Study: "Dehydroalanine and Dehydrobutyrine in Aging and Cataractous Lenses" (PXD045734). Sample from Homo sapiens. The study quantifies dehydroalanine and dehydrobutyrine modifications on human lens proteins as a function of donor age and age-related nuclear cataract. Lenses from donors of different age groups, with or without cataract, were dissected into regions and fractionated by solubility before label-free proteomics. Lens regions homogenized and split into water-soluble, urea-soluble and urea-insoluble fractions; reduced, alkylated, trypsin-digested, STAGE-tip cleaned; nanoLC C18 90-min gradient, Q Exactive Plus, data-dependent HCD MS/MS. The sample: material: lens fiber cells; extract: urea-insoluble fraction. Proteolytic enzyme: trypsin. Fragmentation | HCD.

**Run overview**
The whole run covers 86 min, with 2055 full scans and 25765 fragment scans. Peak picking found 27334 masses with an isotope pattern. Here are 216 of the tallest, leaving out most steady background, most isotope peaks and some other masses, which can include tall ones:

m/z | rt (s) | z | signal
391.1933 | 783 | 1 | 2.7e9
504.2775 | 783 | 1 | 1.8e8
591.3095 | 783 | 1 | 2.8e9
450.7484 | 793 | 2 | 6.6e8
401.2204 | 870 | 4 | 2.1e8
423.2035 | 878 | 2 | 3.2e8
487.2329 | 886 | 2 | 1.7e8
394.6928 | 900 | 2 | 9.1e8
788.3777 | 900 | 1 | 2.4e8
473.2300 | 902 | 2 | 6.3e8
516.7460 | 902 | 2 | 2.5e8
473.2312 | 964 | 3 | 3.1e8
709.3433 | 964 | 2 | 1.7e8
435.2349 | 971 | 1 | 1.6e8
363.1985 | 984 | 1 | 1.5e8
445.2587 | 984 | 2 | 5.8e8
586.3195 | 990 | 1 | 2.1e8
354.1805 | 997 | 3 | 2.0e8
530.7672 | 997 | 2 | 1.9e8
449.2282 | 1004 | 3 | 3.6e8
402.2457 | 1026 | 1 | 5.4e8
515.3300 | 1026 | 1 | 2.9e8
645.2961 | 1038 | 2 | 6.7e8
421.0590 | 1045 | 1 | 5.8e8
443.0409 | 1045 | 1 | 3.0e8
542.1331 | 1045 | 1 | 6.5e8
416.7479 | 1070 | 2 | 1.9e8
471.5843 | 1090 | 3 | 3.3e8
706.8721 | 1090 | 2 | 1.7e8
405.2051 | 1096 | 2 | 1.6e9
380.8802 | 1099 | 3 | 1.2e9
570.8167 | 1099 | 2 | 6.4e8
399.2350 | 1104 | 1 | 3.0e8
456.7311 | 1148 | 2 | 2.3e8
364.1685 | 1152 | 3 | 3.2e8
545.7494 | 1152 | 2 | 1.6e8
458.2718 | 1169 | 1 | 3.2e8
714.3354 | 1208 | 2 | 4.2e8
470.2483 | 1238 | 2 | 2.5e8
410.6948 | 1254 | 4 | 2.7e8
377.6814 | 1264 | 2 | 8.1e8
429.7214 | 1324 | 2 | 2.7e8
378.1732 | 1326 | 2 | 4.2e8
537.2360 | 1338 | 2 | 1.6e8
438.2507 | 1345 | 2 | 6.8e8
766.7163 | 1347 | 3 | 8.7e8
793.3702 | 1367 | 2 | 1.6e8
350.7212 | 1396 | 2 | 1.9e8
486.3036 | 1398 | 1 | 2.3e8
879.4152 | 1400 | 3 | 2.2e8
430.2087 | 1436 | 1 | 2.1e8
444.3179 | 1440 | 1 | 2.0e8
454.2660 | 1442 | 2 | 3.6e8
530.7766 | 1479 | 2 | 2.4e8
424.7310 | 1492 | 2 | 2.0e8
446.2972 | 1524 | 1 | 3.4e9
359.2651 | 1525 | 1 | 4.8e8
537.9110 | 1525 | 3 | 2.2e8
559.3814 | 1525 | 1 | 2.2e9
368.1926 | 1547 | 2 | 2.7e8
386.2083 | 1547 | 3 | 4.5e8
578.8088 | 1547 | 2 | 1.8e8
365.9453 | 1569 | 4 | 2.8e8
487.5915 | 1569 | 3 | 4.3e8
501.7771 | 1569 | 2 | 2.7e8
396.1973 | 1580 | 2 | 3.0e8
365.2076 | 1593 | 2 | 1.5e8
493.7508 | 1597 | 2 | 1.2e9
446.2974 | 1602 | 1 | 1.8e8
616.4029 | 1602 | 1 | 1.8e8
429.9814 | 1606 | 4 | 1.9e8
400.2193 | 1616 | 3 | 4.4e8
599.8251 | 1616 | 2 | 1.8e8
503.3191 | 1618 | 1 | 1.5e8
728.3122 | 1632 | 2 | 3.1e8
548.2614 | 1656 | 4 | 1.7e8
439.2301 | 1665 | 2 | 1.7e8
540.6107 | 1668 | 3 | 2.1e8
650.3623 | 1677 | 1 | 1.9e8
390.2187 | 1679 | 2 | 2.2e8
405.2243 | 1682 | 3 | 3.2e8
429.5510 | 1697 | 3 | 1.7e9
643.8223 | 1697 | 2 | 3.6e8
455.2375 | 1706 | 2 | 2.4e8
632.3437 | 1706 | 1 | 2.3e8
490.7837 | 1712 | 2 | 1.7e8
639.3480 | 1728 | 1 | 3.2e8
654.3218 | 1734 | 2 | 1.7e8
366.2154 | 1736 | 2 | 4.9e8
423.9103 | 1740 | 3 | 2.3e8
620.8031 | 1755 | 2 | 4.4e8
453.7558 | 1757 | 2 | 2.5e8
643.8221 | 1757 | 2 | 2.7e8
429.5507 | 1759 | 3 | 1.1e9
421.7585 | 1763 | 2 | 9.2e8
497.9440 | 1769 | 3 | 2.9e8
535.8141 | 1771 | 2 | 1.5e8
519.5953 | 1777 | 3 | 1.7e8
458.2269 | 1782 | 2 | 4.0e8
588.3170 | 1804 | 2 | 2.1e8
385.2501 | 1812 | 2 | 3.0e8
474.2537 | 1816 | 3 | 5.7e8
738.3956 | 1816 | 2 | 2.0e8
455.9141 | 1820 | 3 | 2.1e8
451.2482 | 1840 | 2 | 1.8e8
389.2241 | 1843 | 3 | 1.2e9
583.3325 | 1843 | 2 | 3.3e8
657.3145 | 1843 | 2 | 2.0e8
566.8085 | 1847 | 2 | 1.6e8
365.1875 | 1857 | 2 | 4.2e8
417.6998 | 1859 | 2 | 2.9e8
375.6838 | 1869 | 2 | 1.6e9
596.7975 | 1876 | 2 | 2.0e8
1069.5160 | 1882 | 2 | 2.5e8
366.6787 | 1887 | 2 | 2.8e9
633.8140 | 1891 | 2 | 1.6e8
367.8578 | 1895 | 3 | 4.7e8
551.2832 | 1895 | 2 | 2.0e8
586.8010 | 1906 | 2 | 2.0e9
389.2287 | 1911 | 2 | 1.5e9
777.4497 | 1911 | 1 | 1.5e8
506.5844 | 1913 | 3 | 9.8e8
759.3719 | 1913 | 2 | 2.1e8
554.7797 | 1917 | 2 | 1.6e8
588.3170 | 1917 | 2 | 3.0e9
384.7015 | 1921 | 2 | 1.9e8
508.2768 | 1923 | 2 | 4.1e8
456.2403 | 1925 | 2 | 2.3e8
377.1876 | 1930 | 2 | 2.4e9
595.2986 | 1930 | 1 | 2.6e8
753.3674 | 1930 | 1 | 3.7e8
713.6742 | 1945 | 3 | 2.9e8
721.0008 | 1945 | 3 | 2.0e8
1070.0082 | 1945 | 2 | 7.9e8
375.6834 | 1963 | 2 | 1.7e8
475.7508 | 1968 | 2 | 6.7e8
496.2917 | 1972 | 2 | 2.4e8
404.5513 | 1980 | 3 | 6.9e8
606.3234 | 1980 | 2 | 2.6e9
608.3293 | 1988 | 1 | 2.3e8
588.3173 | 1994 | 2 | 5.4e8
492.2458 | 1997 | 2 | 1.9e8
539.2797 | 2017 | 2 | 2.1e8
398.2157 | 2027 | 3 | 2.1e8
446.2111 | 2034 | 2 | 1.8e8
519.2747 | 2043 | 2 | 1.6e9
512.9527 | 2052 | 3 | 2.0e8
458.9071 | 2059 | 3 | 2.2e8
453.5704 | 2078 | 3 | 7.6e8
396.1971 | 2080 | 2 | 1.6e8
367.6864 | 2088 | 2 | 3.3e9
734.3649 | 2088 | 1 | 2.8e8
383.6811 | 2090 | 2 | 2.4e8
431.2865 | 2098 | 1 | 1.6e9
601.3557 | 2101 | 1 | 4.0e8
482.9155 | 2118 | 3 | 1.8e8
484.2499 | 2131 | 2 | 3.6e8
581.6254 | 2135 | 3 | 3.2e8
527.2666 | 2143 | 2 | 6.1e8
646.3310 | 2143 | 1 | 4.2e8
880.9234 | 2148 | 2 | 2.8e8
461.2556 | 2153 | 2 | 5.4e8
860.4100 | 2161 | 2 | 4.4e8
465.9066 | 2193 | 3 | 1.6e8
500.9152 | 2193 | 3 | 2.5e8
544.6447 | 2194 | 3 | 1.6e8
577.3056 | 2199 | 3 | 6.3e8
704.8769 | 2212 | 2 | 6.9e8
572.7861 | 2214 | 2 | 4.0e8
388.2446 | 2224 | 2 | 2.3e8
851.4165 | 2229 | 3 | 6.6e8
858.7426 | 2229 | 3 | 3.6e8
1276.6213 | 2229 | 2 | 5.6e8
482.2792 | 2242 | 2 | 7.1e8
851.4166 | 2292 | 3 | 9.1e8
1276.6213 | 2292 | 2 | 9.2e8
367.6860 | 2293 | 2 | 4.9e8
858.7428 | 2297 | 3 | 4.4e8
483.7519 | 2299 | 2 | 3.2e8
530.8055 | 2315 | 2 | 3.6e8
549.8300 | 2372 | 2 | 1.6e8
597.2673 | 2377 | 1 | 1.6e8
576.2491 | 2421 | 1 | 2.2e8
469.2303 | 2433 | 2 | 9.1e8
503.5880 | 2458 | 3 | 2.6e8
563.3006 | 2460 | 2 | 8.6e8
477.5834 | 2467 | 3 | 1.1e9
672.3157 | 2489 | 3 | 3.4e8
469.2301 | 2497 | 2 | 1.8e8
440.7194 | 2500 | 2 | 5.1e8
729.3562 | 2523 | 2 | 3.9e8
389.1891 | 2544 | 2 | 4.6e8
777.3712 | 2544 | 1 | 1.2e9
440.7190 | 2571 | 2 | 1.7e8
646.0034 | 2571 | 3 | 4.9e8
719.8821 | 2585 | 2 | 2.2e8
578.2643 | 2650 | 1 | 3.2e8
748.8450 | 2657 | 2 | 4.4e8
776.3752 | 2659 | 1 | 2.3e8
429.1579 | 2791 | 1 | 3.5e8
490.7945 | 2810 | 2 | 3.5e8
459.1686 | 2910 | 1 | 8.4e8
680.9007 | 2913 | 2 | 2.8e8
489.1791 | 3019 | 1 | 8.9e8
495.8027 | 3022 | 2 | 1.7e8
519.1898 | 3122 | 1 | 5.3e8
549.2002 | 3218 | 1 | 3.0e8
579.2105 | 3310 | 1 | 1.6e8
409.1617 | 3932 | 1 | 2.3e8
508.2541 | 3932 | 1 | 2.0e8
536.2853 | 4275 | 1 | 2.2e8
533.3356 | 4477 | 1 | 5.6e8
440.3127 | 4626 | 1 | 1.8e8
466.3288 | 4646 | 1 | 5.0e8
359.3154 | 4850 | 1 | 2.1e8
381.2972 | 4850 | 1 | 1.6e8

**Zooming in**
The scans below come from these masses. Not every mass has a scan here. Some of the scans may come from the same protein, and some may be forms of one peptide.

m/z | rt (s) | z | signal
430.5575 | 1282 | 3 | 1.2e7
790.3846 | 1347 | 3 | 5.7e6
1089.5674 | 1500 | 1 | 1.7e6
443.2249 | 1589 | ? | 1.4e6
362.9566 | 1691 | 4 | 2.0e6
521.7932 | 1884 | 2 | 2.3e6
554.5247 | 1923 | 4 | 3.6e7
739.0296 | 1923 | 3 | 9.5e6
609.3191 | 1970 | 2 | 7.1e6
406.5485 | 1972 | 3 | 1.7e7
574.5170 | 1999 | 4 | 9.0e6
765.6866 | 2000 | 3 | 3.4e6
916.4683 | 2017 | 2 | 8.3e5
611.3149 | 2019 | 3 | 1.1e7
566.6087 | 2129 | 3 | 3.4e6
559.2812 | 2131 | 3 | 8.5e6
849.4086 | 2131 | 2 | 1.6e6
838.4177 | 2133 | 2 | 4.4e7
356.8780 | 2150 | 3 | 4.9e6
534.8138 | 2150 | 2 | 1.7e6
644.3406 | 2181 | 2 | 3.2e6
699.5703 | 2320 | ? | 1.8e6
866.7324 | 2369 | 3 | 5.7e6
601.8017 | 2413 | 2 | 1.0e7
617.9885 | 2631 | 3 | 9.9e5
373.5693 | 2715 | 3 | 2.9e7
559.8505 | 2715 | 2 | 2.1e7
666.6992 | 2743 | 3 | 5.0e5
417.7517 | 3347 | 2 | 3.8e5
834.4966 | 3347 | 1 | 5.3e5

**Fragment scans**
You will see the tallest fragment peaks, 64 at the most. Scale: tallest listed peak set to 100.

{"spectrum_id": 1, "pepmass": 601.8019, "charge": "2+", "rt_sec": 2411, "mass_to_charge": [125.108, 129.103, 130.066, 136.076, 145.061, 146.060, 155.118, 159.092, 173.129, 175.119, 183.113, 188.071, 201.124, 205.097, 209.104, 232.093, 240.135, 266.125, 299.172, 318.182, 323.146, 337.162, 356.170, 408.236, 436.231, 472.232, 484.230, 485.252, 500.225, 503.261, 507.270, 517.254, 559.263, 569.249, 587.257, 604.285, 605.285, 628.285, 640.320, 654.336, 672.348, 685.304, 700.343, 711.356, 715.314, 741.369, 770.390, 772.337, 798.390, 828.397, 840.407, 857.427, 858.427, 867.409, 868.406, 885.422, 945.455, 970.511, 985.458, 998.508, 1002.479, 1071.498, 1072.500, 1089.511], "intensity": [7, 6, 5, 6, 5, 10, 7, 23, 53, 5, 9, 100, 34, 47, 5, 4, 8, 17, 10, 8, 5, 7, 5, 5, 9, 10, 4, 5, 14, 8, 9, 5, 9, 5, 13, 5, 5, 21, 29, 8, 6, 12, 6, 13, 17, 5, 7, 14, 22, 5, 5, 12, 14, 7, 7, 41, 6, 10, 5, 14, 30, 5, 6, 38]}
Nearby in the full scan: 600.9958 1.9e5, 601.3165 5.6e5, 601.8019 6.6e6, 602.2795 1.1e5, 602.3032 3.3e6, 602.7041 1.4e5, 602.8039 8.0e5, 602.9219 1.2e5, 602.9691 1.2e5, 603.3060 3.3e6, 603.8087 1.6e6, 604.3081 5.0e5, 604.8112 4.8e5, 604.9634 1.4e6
Shortlist:
#1 LSGSFAHQGLW 99%
From: Lens fiber membrane intrinsic protein (LIM2, P55344)
Fragment matches: internal SG 145.061 | W immonium 159.092 | a2 173.129 | b2-H2O 183.113 | b2 201.124 | y1 205.097 | internal AH 209.104 | internal SGS 232.093 | b3-H2O 240.135 | internal HQ 266.125 | internal QGL 299.172 | y2 318.182 | internal HQG 323.146 | internal AHQ 337.162 | internal FAH 356.170 | internal HQGL 436.231 | internal FAHQ 484.230 | y4-H2O 485.252 | y4 503.261 | y5 640.320 | a7 672.348 | b7 700.343 | y6 711.356 | b8 828.397 | a9 857.427 | y7 858.427 | b9-H2O 867.409 | b9-H2O isotope 868.406 | b9 885.422 | y8 945.455 | a10 970.511 | y9-NH3 985.458 | b10 998.508 | y9 1002.479 | y10-H2O 1071.498 | y10-H2O isotope 1072.500 | y10 1089.511

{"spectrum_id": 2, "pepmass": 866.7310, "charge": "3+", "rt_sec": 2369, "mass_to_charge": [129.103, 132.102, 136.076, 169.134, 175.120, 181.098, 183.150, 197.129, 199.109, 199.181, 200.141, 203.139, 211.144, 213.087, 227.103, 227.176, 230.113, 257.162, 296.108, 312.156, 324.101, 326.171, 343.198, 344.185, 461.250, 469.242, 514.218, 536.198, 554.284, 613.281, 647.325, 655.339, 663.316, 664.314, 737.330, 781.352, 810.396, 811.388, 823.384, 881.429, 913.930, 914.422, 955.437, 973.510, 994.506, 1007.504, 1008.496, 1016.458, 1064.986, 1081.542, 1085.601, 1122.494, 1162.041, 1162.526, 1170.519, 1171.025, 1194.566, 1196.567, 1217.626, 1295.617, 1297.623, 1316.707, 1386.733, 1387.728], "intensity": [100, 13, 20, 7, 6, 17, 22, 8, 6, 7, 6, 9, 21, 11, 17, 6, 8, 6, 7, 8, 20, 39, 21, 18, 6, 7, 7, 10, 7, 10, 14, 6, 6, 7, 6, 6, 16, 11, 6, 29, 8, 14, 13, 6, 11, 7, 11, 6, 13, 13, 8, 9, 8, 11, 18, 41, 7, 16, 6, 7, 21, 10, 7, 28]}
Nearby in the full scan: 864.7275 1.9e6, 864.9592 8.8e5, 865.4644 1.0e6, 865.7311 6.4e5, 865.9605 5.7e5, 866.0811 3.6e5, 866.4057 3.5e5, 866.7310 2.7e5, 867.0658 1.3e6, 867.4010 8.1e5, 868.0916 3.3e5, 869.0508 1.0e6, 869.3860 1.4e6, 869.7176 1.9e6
Shortlist:
#1 YC[Carbamidomethyl]LGN[Deamidated]KC[Carbamidomethyl]YLQTDSIAYWNATR 80%
#2 YC[Carbamidomethyl]LGNKC[Carbamidomethyl]YLQ[Deamidated]TDSIAYWNATR 10%
From: Lens fiber membrane intrinsic protein (LIM2, P55344)
Fragment matches (first sequence): Y immonium 136.076 | y1 175.120 | a2 296.108 | b2 324.101 | internal LQT 343.198 | y4 461.250 | y5 647.325 | b6 737.330 | y6 810.396 | y7 881.429 | y8 994.506 | y9 1081.542 | y10 1196.567 | y11 1297.623

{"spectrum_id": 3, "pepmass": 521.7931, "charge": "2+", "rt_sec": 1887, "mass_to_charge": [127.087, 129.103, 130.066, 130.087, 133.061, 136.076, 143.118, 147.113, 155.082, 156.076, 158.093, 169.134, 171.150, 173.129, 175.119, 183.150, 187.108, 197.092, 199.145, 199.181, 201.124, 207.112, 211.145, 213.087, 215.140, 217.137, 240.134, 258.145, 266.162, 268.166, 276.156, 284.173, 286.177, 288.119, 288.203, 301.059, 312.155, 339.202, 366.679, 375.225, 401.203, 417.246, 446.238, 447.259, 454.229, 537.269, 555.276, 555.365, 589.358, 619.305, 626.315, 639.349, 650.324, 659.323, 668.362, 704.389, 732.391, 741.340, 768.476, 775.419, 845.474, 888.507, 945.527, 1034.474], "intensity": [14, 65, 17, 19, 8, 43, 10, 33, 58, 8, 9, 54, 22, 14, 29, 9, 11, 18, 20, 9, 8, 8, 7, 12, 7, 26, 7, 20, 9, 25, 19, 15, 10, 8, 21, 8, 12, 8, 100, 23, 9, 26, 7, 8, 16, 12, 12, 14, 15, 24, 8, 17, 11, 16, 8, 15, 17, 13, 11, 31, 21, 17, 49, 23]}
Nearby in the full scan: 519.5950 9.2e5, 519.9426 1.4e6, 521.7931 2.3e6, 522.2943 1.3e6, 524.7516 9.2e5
Shortlist:
#1 PGLADTIVEK 99%
From: Glycogen phosphorylase, brain form (PYGB, P11216)
Fragment matches: a2 127.087 | y1-H2O 129.103 | y1-NH3 130.087 | y1 147.113 | b2 155.082 | y2-H2O 258.145 | b3 268.166 | y2 276.156 | y5-H2O 2+ 286.177 | internal ADT 288.119 | b4 339.202 | y3 375.225 | internal LADT 401.203 | b5 454.229 | b6-H2O 537.269 | b6 555.276 | y5 589.358 | b7 668.362 | y6 704.389 | y7 775.419 | y8 888.507 | y9 945.527

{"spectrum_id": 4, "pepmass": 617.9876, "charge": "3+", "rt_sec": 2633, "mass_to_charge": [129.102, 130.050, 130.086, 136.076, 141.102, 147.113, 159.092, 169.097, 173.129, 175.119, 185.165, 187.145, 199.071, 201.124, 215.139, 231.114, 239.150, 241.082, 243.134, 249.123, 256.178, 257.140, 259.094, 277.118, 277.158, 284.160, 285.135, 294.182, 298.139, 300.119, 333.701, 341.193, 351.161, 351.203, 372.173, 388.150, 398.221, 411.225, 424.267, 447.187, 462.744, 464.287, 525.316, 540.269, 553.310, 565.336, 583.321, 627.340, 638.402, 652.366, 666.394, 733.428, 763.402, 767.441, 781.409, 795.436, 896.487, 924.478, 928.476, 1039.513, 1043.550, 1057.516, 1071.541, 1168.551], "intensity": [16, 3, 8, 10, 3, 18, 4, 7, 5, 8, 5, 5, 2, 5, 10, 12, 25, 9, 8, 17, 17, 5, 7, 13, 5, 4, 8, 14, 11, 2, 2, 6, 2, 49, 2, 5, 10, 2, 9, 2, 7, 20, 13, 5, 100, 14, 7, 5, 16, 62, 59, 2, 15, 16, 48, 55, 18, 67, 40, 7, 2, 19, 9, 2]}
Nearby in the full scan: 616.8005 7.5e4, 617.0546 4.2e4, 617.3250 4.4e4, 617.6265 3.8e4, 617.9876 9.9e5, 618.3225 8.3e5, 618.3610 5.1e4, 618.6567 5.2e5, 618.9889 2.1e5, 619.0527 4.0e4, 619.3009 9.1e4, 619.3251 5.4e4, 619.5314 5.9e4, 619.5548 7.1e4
Shortlist:
#1 VRPAELEQ[Deamidated]FESTIGFK 99%
From: Band 4.1-like protein 2 (EPB41L2, O43491)
Fragment matches: y1-H2O 129.102 | y1-NH3 130.086 | internal PA-CO 141.102 | y1 147.113 | internal PA 169.097 | internal TI-CO 187.145 | internal TI 215.139 | b2-NH3 239.150 | internal EQ[Deamidated]-H2O 241.082 | internal EL 243.134 | internal Q[Deamidated]F-CO 249.123 | b2 256.178 | internal EQ[Deamidated] 259.094 | internal Q[Deamidated]F 277.118 | b5 2+ 277.158 | y2 294.182 | internal PAE 298.139 | b6 2+ 333.701 | y3 351.203 | b7 2+ 398.221 | internal PAEL 411.225 | b4 424.267 | b8 2+ 462.744 | y4 464.287 | a5 525.316 | internal PAELE 540.269 | b5 553.310 | y5 565.336 | a6 638.402 | y6 652.366 | b6 666.394 | y7-H2O 763.402 | a7 767.441 | y7 781.409 | b7 795.436 | a8 896.487 | b8 924.478 | y8 928.476 | y9-H2O 1039.513 | a9 1043.550 | y9 1057.516 | b9 1071.541 | y10-H2O 1168.551

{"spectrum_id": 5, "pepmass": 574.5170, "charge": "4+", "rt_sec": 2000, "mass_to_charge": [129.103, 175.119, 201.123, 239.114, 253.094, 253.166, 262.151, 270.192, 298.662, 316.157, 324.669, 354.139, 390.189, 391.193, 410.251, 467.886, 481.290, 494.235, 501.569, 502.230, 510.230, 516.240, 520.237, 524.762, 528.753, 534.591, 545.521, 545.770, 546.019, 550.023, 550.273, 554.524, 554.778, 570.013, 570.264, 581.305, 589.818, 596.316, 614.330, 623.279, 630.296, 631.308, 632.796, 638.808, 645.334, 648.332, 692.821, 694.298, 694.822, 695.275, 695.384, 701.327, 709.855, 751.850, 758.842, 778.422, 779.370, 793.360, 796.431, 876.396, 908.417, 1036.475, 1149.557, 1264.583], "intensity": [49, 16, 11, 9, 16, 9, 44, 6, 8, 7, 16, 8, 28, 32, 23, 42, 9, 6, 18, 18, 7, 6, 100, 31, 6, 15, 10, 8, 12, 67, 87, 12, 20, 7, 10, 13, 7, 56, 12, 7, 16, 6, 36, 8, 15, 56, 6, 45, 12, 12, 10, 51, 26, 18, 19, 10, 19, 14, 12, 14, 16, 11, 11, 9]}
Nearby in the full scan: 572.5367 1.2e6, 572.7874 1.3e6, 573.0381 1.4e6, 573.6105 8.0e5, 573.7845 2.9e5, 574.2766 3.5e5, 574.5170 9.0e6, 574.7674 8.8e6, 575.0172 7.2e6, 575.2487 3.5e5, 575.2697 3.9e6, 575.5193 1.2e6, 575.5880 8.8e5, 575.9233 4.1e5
Shortlist:
#1 LRGT[Phospho]ADVTHDLQEMKEESR 98%
From: Solute carrier family 2, facilitated glucose transporter member 1 (SLC2A1, P11166)
Fragment matches: y1 175.119 | internal VT 201.123 | internal TH 239.114 | internal HD 253.094 | b2-NH3 253.166 | y2 262.151 | b2 270.192 | b6-H3PO4 2+ 298.662 | y5-NH3 2+ 316.157 | y5 2+ 324.669 | internal THD 354.139 | y6 2+ 390.189 | y3 391.193 | b4-H3PO4 410.251 | y11 3+ 467.886 | b5-H3PO4 481.290 | internal HDLQ 494.235 | y12 3+ 501.569 | y4-H2O 502.230 | y8-NH3 2+ 510.230 | b9 2+ 516.240 | y4 520.237 | b10-H3PO4 2+ 524.762 | y13 3+ 534.591 | prec-H3PO4 4+ 550.023 | prec-H3PO4 4+ isotope 550.273 | prec-H2O 4+ 570.013 | prec-NH3 4+ 570.264 | b11-H3PO4 2+ 581.305 | b6-H3PO4 596.316 | b11 2+ 630.296 | y5-NH3 631.308 | y10 2+ 632.796 | b12-H3PO4 2+ 645.334 | y5 648.332 | b6 694.298 | b7-H3PO4 695.384 | y11 2+ 701.327 | b13-H3PO4 2+ 709.855 | y12 2+ 751.850 | b13 2+ 758.842 | y6 779.370 | b7 793.360 | b8-H3PO4 796.431 | b8-H2O 876.396 | y7 908.417 | y8 1036.475 | y9 1149.557 | y10 1264.583

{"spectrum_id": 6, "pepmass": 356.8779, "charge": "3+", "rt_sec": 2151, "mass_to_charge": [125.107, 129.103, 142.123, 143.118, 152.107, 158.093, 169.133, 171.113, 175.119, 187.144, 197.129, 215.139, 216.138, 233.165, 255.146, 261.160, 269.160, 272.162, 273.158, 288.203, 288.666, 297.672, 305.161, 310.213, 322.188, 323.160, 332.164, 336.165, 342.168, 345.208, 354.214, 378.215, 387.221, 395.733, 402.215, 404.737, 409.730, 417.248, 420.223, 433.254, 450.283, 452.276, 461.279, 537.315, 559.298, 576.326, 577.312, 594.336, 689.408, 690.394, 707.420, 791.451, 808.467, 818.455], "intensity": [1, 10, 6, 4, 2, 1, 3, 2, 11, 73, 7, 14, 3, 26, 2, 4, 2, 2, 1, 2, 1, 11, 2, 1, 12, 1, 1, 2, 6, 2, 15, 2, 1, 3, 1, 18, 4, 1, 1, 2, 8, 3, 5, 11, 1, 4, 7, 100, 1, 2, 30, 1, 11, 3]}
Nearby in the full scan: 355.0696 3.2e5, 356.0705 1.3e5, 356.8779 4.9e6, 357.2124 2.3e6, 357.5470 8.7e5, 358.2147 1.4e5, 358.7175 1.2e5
Shortlist:
#1 FLTLGSKFR 99%
From: Band 4.1-like protein 2 (EPB41L2, O43491) (or a close relative)
Fragment matches: internal LG-CO 143.118 | y1-NH3 158.093 | internal LG 171.113 | y1 175.119 | internal LT-CO 187.144 | internal LT-H2O 197.129 | internal LT 215.139 | a2 233.165 | internal GSK-H2O 255.146 | b2 261.160 | y4 2+ 269.160 | internal TLG 272.162 | internal GSK 273.158 | y5-H2O 2+ 288.666 | y5 2+ 297.672 | y2-NH3 305.161 | y2 322.188 | y6-H2O 2+ 345.208 | y6 2+ 354.214 | y7-H2O 2+ 395.733 | y7 2+ 404.737 | internal GSKF 420.223 | y3-NH3 433.254 | y3 450.283 | y8-H2O 2+ 452.276 | y8 2+ 461.279 | y4 537.315 | y5-H2O 576.326 | y5-NH3 577.312 | y5 594.336 | y6-H2O 689.408 | y6-NH3 690.394 | y6 707.420 | y7 808.467

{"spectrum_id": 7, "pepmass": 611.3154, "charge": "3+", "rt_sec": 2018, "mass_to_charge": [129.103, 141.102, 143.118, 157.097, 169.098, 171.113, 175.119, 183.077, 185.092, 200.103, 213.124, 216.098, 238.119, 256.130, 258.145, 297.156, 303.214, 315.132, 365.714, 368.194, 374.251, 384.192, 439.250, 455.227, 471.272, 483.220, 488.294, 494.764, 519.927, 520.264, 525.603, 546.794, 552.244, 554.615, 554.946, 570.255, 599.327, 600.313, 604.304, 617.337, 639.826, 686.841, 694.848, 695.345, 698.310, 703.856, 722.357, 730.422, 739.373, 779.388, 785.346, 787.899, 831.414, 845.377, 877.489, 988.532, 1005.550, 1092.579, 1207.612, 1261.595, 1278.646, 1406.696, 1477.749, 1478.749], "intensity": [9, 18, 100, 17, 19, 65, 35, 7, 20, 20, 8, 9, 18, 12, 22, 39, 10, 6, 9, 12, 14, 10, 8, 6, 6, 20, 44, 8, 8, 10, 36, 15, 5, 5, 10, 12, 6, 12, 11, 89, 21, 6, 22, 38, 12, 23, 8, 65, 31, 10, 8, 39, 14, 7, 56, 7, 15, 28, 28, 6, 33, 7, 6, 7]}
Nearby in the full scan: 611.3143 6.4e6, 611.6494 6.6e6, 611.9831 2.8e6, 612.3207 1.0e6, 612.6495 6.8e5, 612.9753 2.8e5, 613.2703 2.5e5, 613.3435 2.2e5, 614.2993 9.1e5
Shortlist:
#1 GLSPAQADSQFLENAKR 99%
From: Band 4.1-like protein 2 (EPB41L2, O43491)
Fragment matches: internal PA-CO 141.102 | a2 143.118 | internal SP-CO 157.097 | internal PA 169.098 | b2 171.113 | y1 175.119 | internal SP 185.092 | internal AQ 200.103 | internal SQ 216.098 | internal SPA-H2O 238.119 | internal SPA 256.130 | b3 258.145 | internal PAQ 297.156 | y2 303.214 | internal QAD 315.132 | y6 2+ 365.714 | internal PAQA 368.194 | y3 374.251 | y7 2+ 439.250 | y4-NH3 471.272 | internal PAQAD 483.220 | y4 488.294 | y8-NH3 2+ 494.764 | y14 3+ 525.603 | y9 2+ 546.794 | y15 3+ 554.615 | y15 3+ isotope 554.946 | internal PAQADS 570.255 | y5-H2O 599.327 | y5-NH3 600.313 | y10 2+ 604.304 | y5 617.337 | y11 2+ 639.826 | y12-H2O 2+ 694.848 | y12-NH3 2+ 695.345 | y12 2+ 703.856 | y6 730.422 | y13 2+ 739.373 | y14-NH3 2+ 779.388 | y14 2+ 787.899 | y15 2+ 831.414 | y7 877.489 | y8 1005.550 | y9 1092.579 | y10 1207.612 | y11 1278.646 | y12 1406.696 | y13 1477.749 | y13 isotope 1478.749

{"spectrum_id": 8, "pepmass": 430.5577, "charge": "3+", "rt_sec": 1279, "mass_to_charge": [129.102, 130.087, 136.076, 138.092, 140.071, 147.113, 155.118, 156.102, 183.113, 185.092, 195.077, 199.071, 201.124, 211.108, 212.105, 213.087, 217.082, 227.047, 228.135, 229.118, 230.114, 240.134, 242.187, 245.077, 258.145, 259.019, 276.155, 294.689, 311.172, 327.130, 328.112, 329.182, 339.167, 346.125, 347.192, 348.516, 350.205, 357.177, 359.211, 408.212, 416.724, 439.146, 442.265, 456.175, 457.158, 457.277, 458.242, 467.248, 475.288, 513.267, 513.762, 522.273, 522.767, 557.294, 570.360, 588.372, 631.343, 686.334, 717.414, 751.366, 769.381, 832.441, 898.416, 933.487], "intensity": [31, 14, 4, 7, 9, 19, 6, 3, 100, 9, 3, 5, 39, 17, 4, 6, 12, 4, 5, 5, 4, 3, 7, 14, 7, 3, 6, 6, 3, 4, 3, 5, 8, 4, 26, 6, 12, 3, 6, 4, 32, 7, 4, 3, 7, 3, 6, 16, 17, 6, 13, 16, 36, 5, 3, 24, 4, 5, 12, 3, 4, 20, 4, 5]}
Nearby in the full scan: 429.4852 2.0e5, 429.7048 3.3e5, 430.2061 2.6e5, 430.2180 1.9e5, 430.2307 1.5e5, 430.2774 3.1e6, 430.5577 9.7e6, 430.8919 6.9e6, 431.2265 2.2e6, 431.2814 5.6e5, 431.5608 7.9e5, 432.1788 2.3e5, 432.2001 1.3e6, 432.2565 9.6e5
Shortlist:
#1 EVQTN[Deamidated]ELKAEK 99%
From: Band 4.1-like protein 2 (EPB41L2, O43491)
Fragment matches: y1-H2O 129.102 | y1-NH3 130.087 | y1 147.113 | internal TN[Deamidated]-H2O 199.071 | a2 201.124 | b2-H2O 211.108 | internal QT-H2O 212.105 | internal TN[Deamidated] 217.082 | internal VQ 228.135 | b2 229.118 | internal QT 230.114 | internal LK 242.187 | internal N[Deamidated]E 245.077 | y2-H2O 258.145 | y2 276.155 | y5 2+ 294.689 | internal TN[Deamidated]E-H2O 328.112 | a3 329.182 | b3-H2O 339.167 | internal TN[Deamidated]E 346.125 | y3 347.192 | y6-H2O 2+ 350.205 | b3 357.177 | y6 2+ 359.211 | y7-NH3 2+ 408.212 | y7 2+ 416.724 | internal ELKA 442.265 | y4-H2O 457.277 | y8-H2O 2+ 458.242 | y8 2+ 467.248 | y4 475.288 | y9-H2O 2+ 522.273 | y9-NH3 2+ 522.767 | y5-H2O 570.360 | y5 588.372 | y6 717.414 | y7 832.441 | y8 933.487

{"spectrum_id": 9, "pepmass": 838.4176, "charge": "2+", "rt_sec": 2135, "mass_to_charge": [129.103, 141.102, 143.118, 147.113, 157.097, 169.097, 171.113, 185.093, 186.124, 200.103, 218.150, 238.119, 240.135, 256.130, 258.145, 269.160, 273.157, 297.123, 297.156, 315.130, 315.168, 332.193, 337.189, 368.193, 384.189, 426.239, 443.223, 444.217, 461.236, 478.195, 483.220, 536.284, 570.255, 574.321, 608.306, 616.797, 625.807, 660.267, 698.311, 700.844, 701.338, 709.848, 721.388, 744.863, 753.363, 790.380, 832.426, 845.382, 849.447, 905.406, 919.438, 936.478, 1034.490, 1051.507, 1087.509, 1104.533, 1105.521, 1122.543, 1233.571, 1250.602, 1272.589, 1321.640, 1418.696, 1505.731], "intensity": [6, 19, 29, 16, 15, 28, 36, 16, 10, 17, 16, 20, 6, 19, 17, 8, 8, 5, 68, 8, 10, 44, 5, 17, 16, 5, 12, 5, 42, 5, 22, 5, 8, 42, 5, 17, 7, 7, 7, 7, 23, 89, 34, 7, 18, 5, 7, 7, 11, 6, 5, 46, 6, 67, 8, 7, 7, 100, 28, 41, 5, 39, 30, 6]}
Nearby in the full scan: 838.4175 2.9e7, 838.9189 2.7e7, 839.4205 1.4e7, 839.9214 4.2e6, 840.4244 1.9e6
Compared with scan 7, this peptide measures about 156.10 Da lighter. Shared peaks include scan 7's b2 and b3. Shifted by that mass: scan 7's y2 to 147.113 (y1 here), y3 to 218.150 (y2 here), y4 to 332.193 (y3 here), y5 to 461.236 (y4 here), y6 to 574.321 (y5 here).
Shortlist:
#1 GLSPAQADSQFLENAK 99%
From: Band 4.1-like protein 2 (EPB41L2, O43491)
Fragment matches: y1-H2O 129.103 | internal PA-CO 141.102 | a2 143.118 | y1 147.113 | internal SP-CO 157.097 | internal PA 169.097 | b2 171.113 | internal SP 185.093 | internal AQ 200.103 | y2 218.150 | internal SPA-H2O 238.119 | b3-H2O 240.135 | internal SPA 256.130 | b3 258.145 | internal PAQ 297.156 | internal QAD 315.130 | y3-NH3 315.168 | y3 332.193 | b4-H2O 337.189 | internal PAQA 368.193 | internal SPAQ 384.189 | b5 426.239 | y4-H2O 443.223 | y4 461.236 | internal DSQF 478.195 | internal PAQAD 483.220 | b6-H2O 536.284 | internal PAQADS 570.255 | y5 574.321 | b7-NH3 608.306 | y11-H2O 2+ 616.797 | y11 2+ 625.807 | y13-H2O 2+ 700.844 | y13-NH3 2+ 701.338 | y13 2+ 709.848 | y6 721.388 | y14 2+ 753.363 | y7-NH3 832.426 | y7 849.447 | y8 936.478 | y9 1051.507 | y10-H2O 1104.533 | y10-NH3 1105.521 | y10 1122.543 | y11-NH3 1233.571 | y11 1250.602 | y12 1321.640 | y13 1418.696 | y14 1505.731

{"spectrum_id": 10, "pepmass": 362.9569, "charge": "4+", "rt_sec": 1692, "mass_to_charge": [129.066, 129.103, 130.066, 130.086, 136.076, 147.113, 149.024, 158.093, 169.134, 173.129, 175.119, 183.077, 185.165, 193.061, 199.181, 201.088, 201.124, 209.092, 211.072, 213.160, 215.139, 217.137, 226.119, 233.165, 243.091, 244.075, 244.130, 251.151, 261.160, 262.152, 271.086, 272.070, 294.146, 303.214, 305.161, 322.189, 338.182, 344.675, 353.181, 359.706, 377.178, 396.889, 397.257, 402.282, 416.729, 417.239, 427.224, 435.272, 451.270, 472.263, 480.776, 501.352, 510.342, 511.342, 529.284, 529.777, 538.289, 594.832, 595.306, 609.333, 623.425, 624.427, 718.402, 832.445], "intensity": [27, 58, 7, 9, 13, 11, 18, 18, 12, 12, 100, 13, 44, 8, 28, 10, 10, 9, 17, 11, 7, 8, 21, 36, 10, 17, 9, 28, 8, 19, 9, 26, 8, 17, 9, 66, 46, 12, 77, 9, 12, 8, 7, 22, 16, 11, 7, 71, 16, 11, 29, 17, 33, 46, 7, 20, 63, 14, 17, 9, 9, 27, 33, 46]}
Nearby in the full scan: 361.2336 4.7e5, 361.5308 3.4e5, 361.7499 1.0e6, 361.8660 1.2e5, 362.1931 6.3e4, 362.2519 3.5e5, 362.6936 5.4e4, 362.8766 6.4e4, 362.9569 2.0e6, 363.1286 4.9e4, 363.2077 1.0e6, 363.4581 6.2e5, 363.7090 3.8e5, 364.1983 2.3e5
Shortlist:
#1 FLIDKNGC[Carbamidomethyl]VVKR 99%
From: Phospholipid hydroperoxide glutathione peroxidase GPX4 (GPX4, P36969)
Fragment matches: y1-NH3 158.093 | y1 175.119 | a2 233.165 | b2 261.160 | y2 303.214 | y6 2+ 359.706 | y10 3+ 396.889 | y3 402.282 | y7 2+ 416.729 | y8-NH3 2+ 472.263 | y8 2+ 480.776 | y4 501.352 | y9-H2O 2+ 529.284 | y9-NH3 2+ 529.777 | y9 2+ 538.289 | y10 2+ 594.832 | y6 718.402 | y7 832.445

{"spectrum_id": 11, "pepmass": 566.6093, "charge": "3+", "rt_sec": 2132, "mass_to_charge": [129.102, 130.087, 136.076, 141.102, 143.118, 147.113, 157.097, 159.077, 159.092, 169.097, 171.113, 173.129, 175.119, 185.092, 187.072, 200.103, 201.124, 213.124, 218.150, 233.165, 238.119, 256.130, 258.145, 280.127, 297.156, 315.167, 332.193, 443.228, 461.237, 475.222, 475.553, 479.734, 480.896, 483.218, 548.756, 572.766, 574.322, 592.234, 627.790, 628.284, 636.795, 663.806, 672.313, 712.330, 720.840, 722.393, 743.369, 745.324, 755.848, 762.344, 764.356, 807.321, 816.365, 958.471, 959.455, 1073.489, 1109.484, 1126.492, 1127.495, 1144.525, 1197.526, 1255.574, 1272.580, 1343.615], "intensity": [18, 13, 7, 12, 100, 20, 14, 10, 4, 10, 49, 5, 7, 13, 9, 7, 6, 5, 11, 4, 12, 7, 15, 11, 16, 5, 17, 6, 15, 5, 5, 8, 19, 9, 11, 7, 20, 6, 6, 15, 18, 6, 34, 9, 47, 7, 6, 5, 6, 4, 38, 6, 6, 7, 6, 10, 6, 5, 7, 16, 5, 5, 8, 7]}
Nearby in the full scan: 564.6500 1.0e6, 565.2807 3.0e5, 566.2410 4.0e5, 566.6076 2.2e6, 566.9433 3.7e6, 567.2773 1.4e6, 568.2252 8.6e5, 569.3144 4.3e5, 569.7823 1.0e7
Against scan 9, this peptide measures about 21.99 Da heavier. Recurring here: scan 9's b2, b3, y1, y2 and y3. Shifted by that mass: that scan's y4 to 483.218, y6 to 743.369, y9 to 1073.489, y10 to 1144.525, y11 to 1272.580.
Shortlist:
#1 GLSPAQADSQFLENAK, carrying a sodium ion in place of a proton (+21.982 Da) at an undetermined site 90%
From: Band 4.1-like protein 2 (EPB41L2, O43491)
Fragment matches: y1-H2O 129.102 | y1-NH3 130.087 | internal PA-CO 141.102 | a2 143.118 | y1 147.113 | internal SP-CO 157.097 | internal AD-CO 159.077 | internal PA 169.097 | b2 171.113 | internal SP 185.092 | internal AD 187.072 | internal AQ 200.103 | y2-NH3 201.124 | y2 218.150 | internal SPA-H2O 238.119 | internal SPA 256.130 | b3 258.145 | internal PAQ 297.156 | y3-NH3 315.167 | y3 332.193 | y8 2+ 479.734 | y13 3+ 480.896 | y4 483.218 | y10 2+ 572.766 | y11-H2O 2+ 627.790 | y11-NH3 2+ 628.284 | y11 2+ 636.795 | y12-NH3 2+ 663.806 | y12 2+ 672.313 | y13-NH3 2+ 712.330 | y13 2+ 720.840 | y6 743.369 | y14-NH3 2+ 755.848 | y14 2+ 764.356 | y9 1073.489 | y10-NH3 1127.495 | y10 1144.525 | y11 1272.580 | y12 1343.615

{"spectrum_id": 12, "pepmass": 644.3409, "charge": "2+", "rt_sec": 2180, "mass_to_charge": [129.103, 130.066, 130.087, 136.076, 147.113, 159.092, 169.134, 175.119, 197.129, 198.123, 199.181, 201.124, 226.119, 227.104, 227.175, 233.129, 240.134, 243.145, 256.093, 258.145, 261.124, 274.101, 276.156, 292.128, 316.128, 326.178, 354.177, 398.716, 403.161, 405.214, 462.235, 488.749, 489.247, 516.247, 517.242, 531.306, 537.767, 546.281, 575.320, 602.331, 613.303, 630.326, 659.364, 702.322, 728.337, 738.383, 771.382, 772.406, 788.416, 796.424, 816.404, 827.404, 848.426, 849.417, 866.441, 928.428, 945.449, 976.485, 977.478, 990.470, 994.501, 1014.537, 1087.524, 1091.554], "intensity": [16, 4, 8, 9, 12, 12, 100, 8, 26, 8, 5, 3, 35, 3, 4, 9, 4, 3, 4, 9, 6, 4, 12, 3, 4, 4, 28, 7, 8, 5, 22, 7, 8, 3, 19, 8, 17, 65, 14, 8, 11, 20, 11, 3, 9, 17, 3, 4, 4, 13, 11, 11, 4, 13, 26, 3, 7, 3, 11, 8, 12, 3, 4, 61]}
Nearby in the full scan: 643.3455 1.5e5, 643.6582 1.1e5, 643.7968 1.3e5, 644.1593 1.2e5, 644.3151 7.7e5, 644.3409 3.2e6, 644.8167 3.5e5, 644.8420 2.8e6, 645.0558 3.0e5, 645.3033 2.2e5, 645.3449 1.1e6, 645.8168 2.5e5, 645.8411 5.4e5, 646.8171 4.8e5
Shortlist:
#1 PVPQQYLWEK 99%
From: Cell adhesion molecule 3 (CADM3, Q8N126)
Fragment matches: y1-H2O 129.103 | y1-NH3 130.087 | Y immonium 136.076 | y1 147.113 | W immonium 159.092 | a2 169.134 | b2 197.129 | internal PQ-CO 198.123 | internal PQ 226.119 | y2-H2O 258.145 | y2 276.156 | internal QY 292.128 | internal WE 316.128 | internal PQQ 354.177 | b4-NH3 405.214 | y3 462.235 | y7-H2O 2+ 488.749 | y7-H2O 2+ isotope 489.247 | internal PQQY 517.242 | y8-NH3 2+ 537.767 | y8 2+ 546.281 | y4 575.320 | internal PQQYL 630.326 | y5 738.383 | internal PQQYLW 816.404 | y6-H2O 848.426 | y6-NH3 849.417 | y6 866.441 | y7-H2O 976.485 | y7-NH3 977.478 | y7 994.501 | y8 1091.554

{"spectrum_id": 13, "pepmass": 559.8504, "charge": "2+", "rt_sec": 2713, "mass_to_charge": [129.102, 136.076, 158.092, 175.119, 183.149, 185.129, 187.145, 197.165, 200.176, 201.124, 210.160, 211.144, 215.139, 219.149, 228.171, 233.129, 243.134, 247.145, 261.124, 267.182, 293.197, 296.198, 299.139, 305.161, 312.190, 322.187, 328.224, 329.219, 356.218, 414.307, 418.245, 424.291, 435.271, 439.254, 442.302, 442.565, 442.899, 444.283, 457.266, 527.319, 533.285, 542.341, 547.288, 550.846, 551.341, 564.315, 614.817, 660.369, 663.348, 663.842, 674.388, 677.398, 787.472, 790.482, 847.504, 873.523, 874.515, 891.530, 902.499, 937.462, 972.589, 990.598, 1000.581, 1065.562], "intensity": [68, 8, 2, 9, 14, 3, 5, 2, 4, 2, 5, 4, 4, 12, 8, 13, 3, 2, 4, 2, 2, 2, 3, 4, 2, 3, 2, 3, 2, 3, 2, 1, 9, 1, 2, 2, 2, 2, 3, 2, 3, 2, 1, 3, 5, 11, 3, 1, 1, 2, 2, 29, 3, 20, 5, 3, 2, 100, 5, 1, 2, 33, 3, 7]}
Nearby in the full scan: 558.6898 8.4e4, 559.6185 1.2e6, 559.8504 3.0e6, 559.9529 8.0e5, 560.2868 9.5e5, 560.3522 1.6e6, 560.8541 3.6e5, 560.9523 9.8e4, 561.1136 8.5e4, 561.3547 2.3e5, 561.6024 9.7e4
Shortlist:
#1 KVTILELFR 99%
From: Solute carrier family 2, facilitated glucose transporter member 1 (SLC2A1, P11166)
Fragment matches: y1-NH3 158.092 | y1 175.119 | internal TI-CO 187.145 | a2 200.176 | internal VT 201.124 | b2-H2O 210.160 | b2-NH3 211.144 | internal TI 215.139 | b2 228.171 | internal LE 243.134 | y2-NH3 305.161 | b3-NH3 312.190 | y2 322.187 | internal TIL 328.224 | b3 329.219 | internal ILE 356.218 | a4 414.307 | y3-NH3 418.245 | b4-H2O 424.291 | y3 435.271 | b4 442.302 | internal TILE 457.266 | y4-NH3 547.288 | prec-H2O 2+ 550.846 | prec-NH3 2+ 551.341 | y4 564.315 | y5-NH3 660.369 | y5 677.398 | y6 790.482 | y7-H2O 873.523 | y7 891.530 | y8-H2O 972.589 | y8 990.598

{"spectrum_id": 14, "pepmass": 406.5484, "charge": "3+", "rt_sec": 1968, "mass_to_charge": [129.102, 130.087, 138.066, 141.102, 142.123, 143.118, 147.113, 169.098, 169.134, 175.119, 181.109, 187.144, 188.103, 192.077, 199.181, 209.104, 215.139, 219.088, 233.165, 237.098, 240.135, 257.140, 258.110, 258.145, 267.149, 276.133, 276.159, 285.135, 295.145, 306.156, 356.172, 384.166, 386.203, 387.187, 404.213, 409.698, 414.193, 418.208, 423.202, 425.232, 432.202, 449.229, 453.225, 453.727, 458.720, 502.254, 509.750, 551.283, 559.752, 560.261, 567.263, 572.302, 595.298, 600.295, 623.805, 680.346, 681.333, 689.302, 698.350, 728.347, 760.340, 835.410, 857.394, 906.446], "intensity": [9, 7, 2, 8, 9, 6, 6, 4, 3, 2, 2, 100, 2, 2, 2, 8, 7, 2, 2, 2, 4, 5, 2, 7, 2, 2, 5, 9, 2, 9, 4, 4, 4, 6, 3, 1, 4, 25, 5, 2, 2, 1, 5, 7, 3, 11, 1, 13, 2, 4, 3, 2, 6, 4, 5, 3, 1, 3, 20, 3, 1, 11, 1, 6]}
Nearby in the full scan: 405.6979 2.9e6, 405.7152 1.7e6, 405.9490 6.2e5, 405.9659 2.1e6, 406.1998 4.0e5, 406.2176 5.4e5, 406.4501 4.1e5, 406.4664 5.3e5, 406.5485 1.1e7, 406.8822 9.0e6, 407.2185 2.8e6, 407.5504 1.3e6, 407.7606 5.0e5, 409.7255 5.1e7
Shortlist:
#1 TIPAHFFQEK 99%
From: Lengsin (LGSN, Q5TDP6)
Fragment matches: y1-H2O 129.102 | y1-NH3 130.087 | internal PA-CO 141.102 | y1 147.113 | internal PA 169.098 | internal AH-CO 181.109 | a2 187.144 | internal AH 209.104 | b2 215.139 | internal HF-CO 257.140 | internal QE 258.110 | y2-H2O 258.145 | internal FF-CO 267.149 | internal FQ 276.133 | y2 276.159 | internal HF 285.135 | internal FF 295.145 | internal PAH 306.156 | internal AHF 356.172 | y3-H2O 386.203 | y3-NH3 387.187 | y3 404.213 | y6-NH3 2+ 409.698 | y6 2+ 418.208 | internal FFQ 423.202 | internal HFF 432.202 | internal PAHF 453.225 | y7 2+ 453.727 | y8 2+ 502.254 | y4 551.283 | internal HFFQ 560.261 | internal PAHFF 600.295 | y5-H2O 680.346 | y5 698.350 | internal PAHFFQ 728.347 | y6 835.410 | y7 906.446

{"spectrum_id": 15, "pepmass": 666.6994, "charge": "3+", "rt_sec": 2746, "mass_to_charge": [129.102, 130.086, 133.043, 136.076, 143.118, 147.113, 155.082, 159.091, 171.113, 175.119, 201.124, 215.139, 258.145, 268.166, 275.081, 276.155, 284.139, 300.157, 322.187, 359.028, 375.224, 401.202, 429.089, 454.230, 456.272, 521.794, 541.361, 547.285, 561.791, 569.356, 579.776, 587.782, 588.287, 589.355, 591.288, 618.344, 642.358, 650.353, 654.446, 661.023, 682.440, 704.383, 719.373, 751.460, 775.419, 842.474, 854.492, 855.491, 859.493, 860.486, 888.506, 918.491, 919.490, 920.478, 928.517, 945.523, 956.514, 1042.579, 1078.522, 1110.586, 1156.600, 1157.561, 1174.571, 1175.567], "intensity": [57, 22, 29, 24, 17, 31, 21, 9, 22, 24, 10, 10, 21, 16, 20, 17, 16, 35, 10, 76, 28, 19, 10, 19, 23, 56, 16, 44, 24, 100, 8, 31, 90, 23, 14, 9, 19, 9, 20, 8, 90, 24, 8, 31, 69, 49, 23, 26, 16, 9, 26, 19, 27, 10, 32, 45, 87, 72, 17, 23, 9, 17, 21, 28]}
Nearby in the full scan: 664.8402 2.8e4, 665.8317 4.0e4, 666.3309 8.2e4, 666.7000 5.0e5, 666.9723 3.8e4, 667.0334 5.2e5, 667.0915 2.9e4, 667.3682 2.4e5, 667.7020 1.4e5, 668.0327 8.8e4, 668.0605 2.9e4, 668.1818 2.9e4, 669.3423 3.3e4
Relative to scan 3, the neutral mass is about 955.50 Da heavier. The peaks in common include that scan's y1, y2, y3, y5, y6, y7, y8 and y9. Moved by the same mass: scan 3's b2 to 1110.586 (b9 here).
Shortlist:
#1 RWLLLC[Carbamidomethyl]NPGLADTIVEK 99%
From: Glycogen phosphorylase, brain form (PYGB, P11216)
Fragment matches: y1-H2O 129.102 | y1-NH3 130.086 | C(cam) immonium 133.043 | internal GL-CO 143.118 | y1 147.113 | internal PG 155.082 | W immonium 159.091 | internal GL 171.113 | internal TI 215.139 | y2-H2O 258.145 | internal PGL 268.166 | internal C[Carbamidomethyl]N 275.081 | y2 276.155 | internal LAD 300.157 | y3 375.224 | internal LADT 401.202 | internal PGLAD 454.230 | b3 456.272 | y10 2+ 521.794 | a4 541.361 | b9-NH3 2+ 547.285 | b4 569.356 | y5 589.355 | a5 654.446 | prec-NH3 3+ 661.023 | b5 682.440 | y6 704.383 | y7 775.419 | b6 842.474 | y8 888.506 | a7 928.517 | y9 945.523 | b7 956.514 | y10 1042.579 | b9 1110.586

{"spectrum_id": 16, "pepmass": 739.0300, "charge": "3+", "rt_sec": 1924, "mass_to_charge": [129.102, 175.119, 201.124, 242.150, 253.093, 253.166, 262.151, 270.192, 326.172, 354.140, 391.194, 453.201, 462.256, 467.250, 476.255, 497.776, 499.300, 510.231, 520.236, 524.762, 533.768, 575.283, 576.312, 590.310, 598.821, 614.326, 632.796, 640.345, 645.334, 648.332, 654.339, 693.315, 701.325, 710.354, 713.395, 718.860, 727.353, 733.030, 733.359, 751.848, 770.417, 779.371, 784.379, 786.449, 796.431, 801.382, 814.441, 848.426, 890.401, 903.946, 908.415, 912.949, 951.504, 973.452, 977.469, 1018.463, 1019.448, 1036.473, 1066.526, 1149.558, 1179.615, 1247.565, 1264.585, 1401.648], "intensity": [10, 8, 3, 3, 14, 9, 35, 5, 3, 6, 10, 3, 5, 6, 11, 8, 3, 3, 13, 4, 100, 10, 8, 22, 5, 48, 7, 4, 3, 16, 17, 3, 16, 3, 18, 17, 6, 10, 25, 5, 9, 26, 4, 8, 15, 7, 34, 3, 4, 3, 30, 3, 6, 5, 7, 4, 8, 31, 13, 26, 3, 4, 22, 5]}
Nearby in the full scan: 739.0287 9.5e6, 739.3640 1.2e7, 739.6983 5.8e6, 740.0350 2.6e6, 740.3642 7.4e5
Against scan 5, this peptide measures about 79.97 Da lighter. Recurring here: scan 5's y6, y7, y8, y9, y10, y10 2+, y11 2+ and y12 2+. Shifted by that mass, divided by the ion's charge: that scan's b6 to 614.326, b7 to 713.395, b9 2+ to 476.255, b11 2+ to 590.310, b13 2+ to 718.860.
Shortlist:
#1 LRGTADVTHDLQEMKEESR 99%
From: Solute carrier family 2, facilitated glucose transporter member 1 (SLC2A1, P11166)
Fragment matches: y1 175.119 | internal VT 201.124 | internal LQ 242.150 | internal HD 253.093 | b2-NH3 253.166 | y2 262.151 | b2 270.192 | internal THD 354.140 | y3 391.194 | b9-H2O 2+ 467.250 | b9 2+ 476.255 | b5 499.300 | y8-NH3 2+ 510.231 | y4 520.236 | b10-H2O 2+ 524.762 | b10 2+ 533.768 | y9 2+ 575.283 | b11 2+ 590.310 | b6 614.326 | y10 2+ 632.796 | b12-H2O 2+ 645.334 | y5 648.332 | b12 2+ 654.339 | y11 2+ 701.325 | b13-NH3 2+ 710.354 | b7 713.395 | b13 2+ 718.860 | prec-H2O 3+ 733.030 | prec-NH3 3+ 733.359 | y12 2+ 751.848 | y6 779.371 | b14 2+ 784.379 | a8 786.449 | b8-H2O 796.431 | y13 2+ 801.382 | b8 814.441 | b15 2+ 848.426 | y7-H2O 890.401 | b16-H2O 2+ 903.946 | y7 908.415 | b16 2+ 912.949 | b9 951.504 | y17 2+ 973.452 | b17 2+ 977.469 | y8-H2O 1018.463 | y8-NH3 1019.448 | y8 1036.473 | b10 1066.526 | y9 1149.558 | b11 1179.615 | y10-NH3 1247.565 | y10 1264.585 | y11 1401.648

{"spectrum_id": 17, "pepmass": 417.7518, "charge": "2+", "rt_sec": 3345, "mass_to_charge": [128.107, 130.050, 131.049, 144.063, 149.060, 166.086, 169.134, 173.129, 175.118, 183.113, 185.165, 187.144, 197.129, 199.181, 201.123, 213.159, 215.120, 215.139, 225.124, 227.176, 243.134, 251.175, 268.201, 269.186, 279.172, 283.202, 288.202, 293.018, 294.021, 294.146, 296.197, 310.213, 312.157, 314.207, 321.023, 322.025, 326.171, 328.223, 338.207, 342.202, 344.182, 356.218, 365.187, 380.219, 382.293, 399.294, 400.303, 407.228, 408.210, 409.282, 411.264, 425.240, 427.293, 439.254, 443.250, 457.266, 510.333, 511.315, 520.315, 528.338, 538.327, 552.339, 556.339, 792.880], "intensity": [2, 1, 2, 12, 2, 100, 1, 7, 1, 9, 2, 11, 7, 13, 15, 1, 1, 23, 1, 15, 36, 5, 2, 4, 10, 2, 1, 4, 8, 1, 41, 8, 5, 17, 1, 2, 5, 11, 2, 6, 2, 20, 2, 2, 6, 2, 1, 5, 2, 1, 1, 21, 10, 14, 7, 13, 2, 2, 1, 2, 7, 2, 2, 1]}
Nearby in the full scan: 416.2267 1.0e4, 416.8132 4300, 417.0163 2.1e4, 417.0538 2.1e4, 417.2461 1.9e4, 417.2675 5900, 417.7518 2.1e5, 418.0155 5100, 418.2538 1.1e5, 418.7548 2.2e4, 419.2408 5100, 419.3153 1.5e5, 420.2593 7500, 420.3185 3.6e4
Shortlist:
#1 VTILELF 95%
From: Solute carrier family 2, facilitated glucose transporter member 1 (SLC2A1, P11166)
Fragment matches: y1 166.086 | a2 173.129 | b2-H2O 183.113 | internal TI-CO 187.144 | internal TI-H2O 197.129 | internal IL-CO 199.181 | b2 201.123 | internal TI 215.139 | internal LE-H2O 225.124 | internal IL 227.176 | internal LE 243.134 | y2 279.172 | b3-H2O 296.197 | internal TIL-H2O 310.213 | b3 314.207 | internal TIL 328.223 | internal ILE-H2O 338.207 | internal ILE 356.218 | a4 399.294 | y3 408.210 | b4-H2O 409.282 | b4 427.293 | internal TILE 457.266 | a5 528.338 | b5-H2O 538.327 | b5 556.339

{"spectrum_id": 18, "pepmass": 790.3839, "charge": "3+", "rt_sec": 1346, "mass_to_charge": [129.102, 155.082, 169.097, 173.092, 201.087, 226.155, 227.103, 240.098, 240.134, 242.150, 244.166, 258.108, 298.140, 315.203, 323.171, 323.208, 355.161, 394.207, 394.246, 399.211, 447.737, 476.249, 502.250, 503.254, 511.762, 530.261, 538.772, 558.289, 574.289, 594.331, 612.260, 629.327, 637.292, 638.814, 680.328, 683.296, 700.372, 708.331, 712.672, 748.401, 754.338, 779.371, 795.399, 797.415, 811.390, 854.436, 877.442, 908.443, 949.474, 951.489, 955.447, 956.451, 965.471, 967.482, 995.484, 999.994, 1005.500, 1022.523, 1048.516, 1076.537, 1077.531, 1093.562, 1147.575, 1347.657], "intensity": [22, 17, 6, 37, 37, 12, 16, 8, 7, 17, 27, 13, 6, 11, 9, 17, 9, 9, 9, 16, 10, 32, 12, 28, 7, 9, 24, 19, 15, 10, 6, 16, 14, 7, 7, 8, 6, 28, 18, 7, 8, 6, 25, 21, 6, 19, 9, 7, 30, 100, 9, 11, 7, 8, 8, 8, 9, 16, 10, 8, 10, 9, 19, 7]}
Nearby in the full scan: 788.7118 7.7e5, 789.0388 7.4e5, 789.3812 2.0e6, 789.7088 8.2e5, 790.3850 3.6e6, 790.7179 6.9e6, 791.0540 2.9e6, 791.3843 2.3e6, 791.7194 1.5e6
Shortlist:
#1 AEQHGAPEQAAAGKSHGDLGGSYK with an M+3 precursor 55%
From: Beta-crystallin B3 (CRYBB3, P26998), if the peptide is right
Fragment matches: y1-H2O 129.102 | a2 173.092 | b2 201.087 | y13 2+ 638.814 | b15-H2O 2+ 708.331 | y8-NH3 779.371 | y14 1347.657

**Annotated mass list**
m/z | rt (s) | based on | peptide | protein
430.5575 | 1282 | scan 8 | EVQTN[Deamidated]ELKAEK | EPB41L2
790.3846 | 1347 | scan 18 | AEQHGAPEQAAAGKSHGDLGGSYK with an M+3 precursor (uncertain) | CRYBB3, if the peptide is right
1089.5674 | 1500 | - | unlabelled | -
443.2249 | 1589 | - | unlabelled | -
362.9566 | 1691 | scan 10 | FLIDKNGC[Carbamidomethyl]VVKR | GPX4
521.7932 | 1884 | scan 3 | PGLADTIVEK | PYGB
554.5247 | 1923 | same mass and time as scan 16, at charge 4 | LRGTADVTHDLQEMKEESR | SLC2A1
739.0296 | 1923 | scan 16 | LRGTADVTHDLQEMKEESR | SLC2A1
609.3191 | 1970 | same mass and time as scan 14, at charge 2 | TIPAHFFQEK | LGSN
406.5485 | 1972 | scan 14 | TIPAHFFQEK | LGSN
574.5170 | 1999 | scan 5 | LRGT[Phospho]ADVTHDLQEMKEESR | SLC2A1
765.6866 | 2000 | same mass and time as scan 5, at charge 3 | LRGT[Phospho]ADVTHDLQEMKEESR | SLC2A1
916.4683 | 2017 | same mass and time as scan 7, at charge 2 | GLSPAQADSQFLENAKR | EPB41L2
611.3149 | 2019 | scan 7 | GLSPAQADSQFLENAKR | EPB41L2
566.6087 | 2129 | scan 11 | GLSPAQADSQFLENAK, carrying a sodium ion in place of a proton (+21.982 Da) at an undetermined site | EPB41L2
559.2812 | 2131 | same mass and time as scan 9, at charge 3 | GLSPAQADSQFLENAK | EPB41L2
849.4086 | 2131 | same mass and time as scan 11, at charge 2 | GLSPAQADSQFLENAK and a sodium ion in place of a proton (+21.982 Da), position not fixed by the fragments | EPB41L2
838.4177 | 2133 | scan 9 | GLSPAQADSQFLENAK | EPB41L2
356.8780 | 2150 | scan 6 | FLTLGSKFR | EPB41L2 (or a close relative)
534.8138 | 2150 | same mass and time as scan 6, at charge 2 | FLTLGSKFR | EPB41L2 (or a close relative)
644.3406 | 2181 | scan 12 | PVPQQYLWEK | CADM3
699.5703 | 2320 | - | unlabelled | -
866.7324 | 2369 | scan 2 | YC[Carbamidomethyl]LGN[Deamidated]KC[Carbamidomethyl]YLQTDSIAYWNATR (site uncertain) | LIM2
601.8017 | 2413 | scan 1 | LSGSFAHQGLW | LIM2
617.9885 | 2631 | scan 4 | VRPAELEQ[Deamidated]FESTIGFK | EPB41L2
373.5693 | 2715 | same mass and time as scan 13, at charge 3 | KVTILELFR | SLC2A1
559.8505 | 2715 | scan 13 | KVTILELFR | SLC2A1
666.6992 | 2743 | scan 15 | RWLLLC[Carbamidomethyl]NPGLADTIVEK | PYGB
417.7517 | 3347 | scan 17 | VTILELF | SLC2A1
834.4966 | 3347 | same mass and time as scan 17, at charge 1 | VTILELF | SLC2A1

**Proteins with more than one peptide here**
- Scans 1 and 2: 2 peptides of Lens fiber membrane intrinsic protein (LIM2, P55344). These scans cover residues 33-43 and 45-65 of its 173 residues.
- Scans 3 and 15: 2 peptides of Glycogen phosphorylase, brain form (PYGB, P11216). These scans cover residues 491-507 of its 843 residues.
- Scans 4, 6, 7, 8, 9 and 11: 5 peptides of Band 4.1-like protein 2 (EPB41L2, O43491). These scans cover residues 196-206, 384-400, 459-474 and 508-516 of its 1005 residues. 1 of the peptides could also come from a close relative.
- Scans 5, 13, 16 and 17: 3 peptides of Solute carrier family 2, facilitated glucose transporter member 1 (SLC2A1, P11166). These scans cover residues 231-249 and 256-264 of its 492 residues.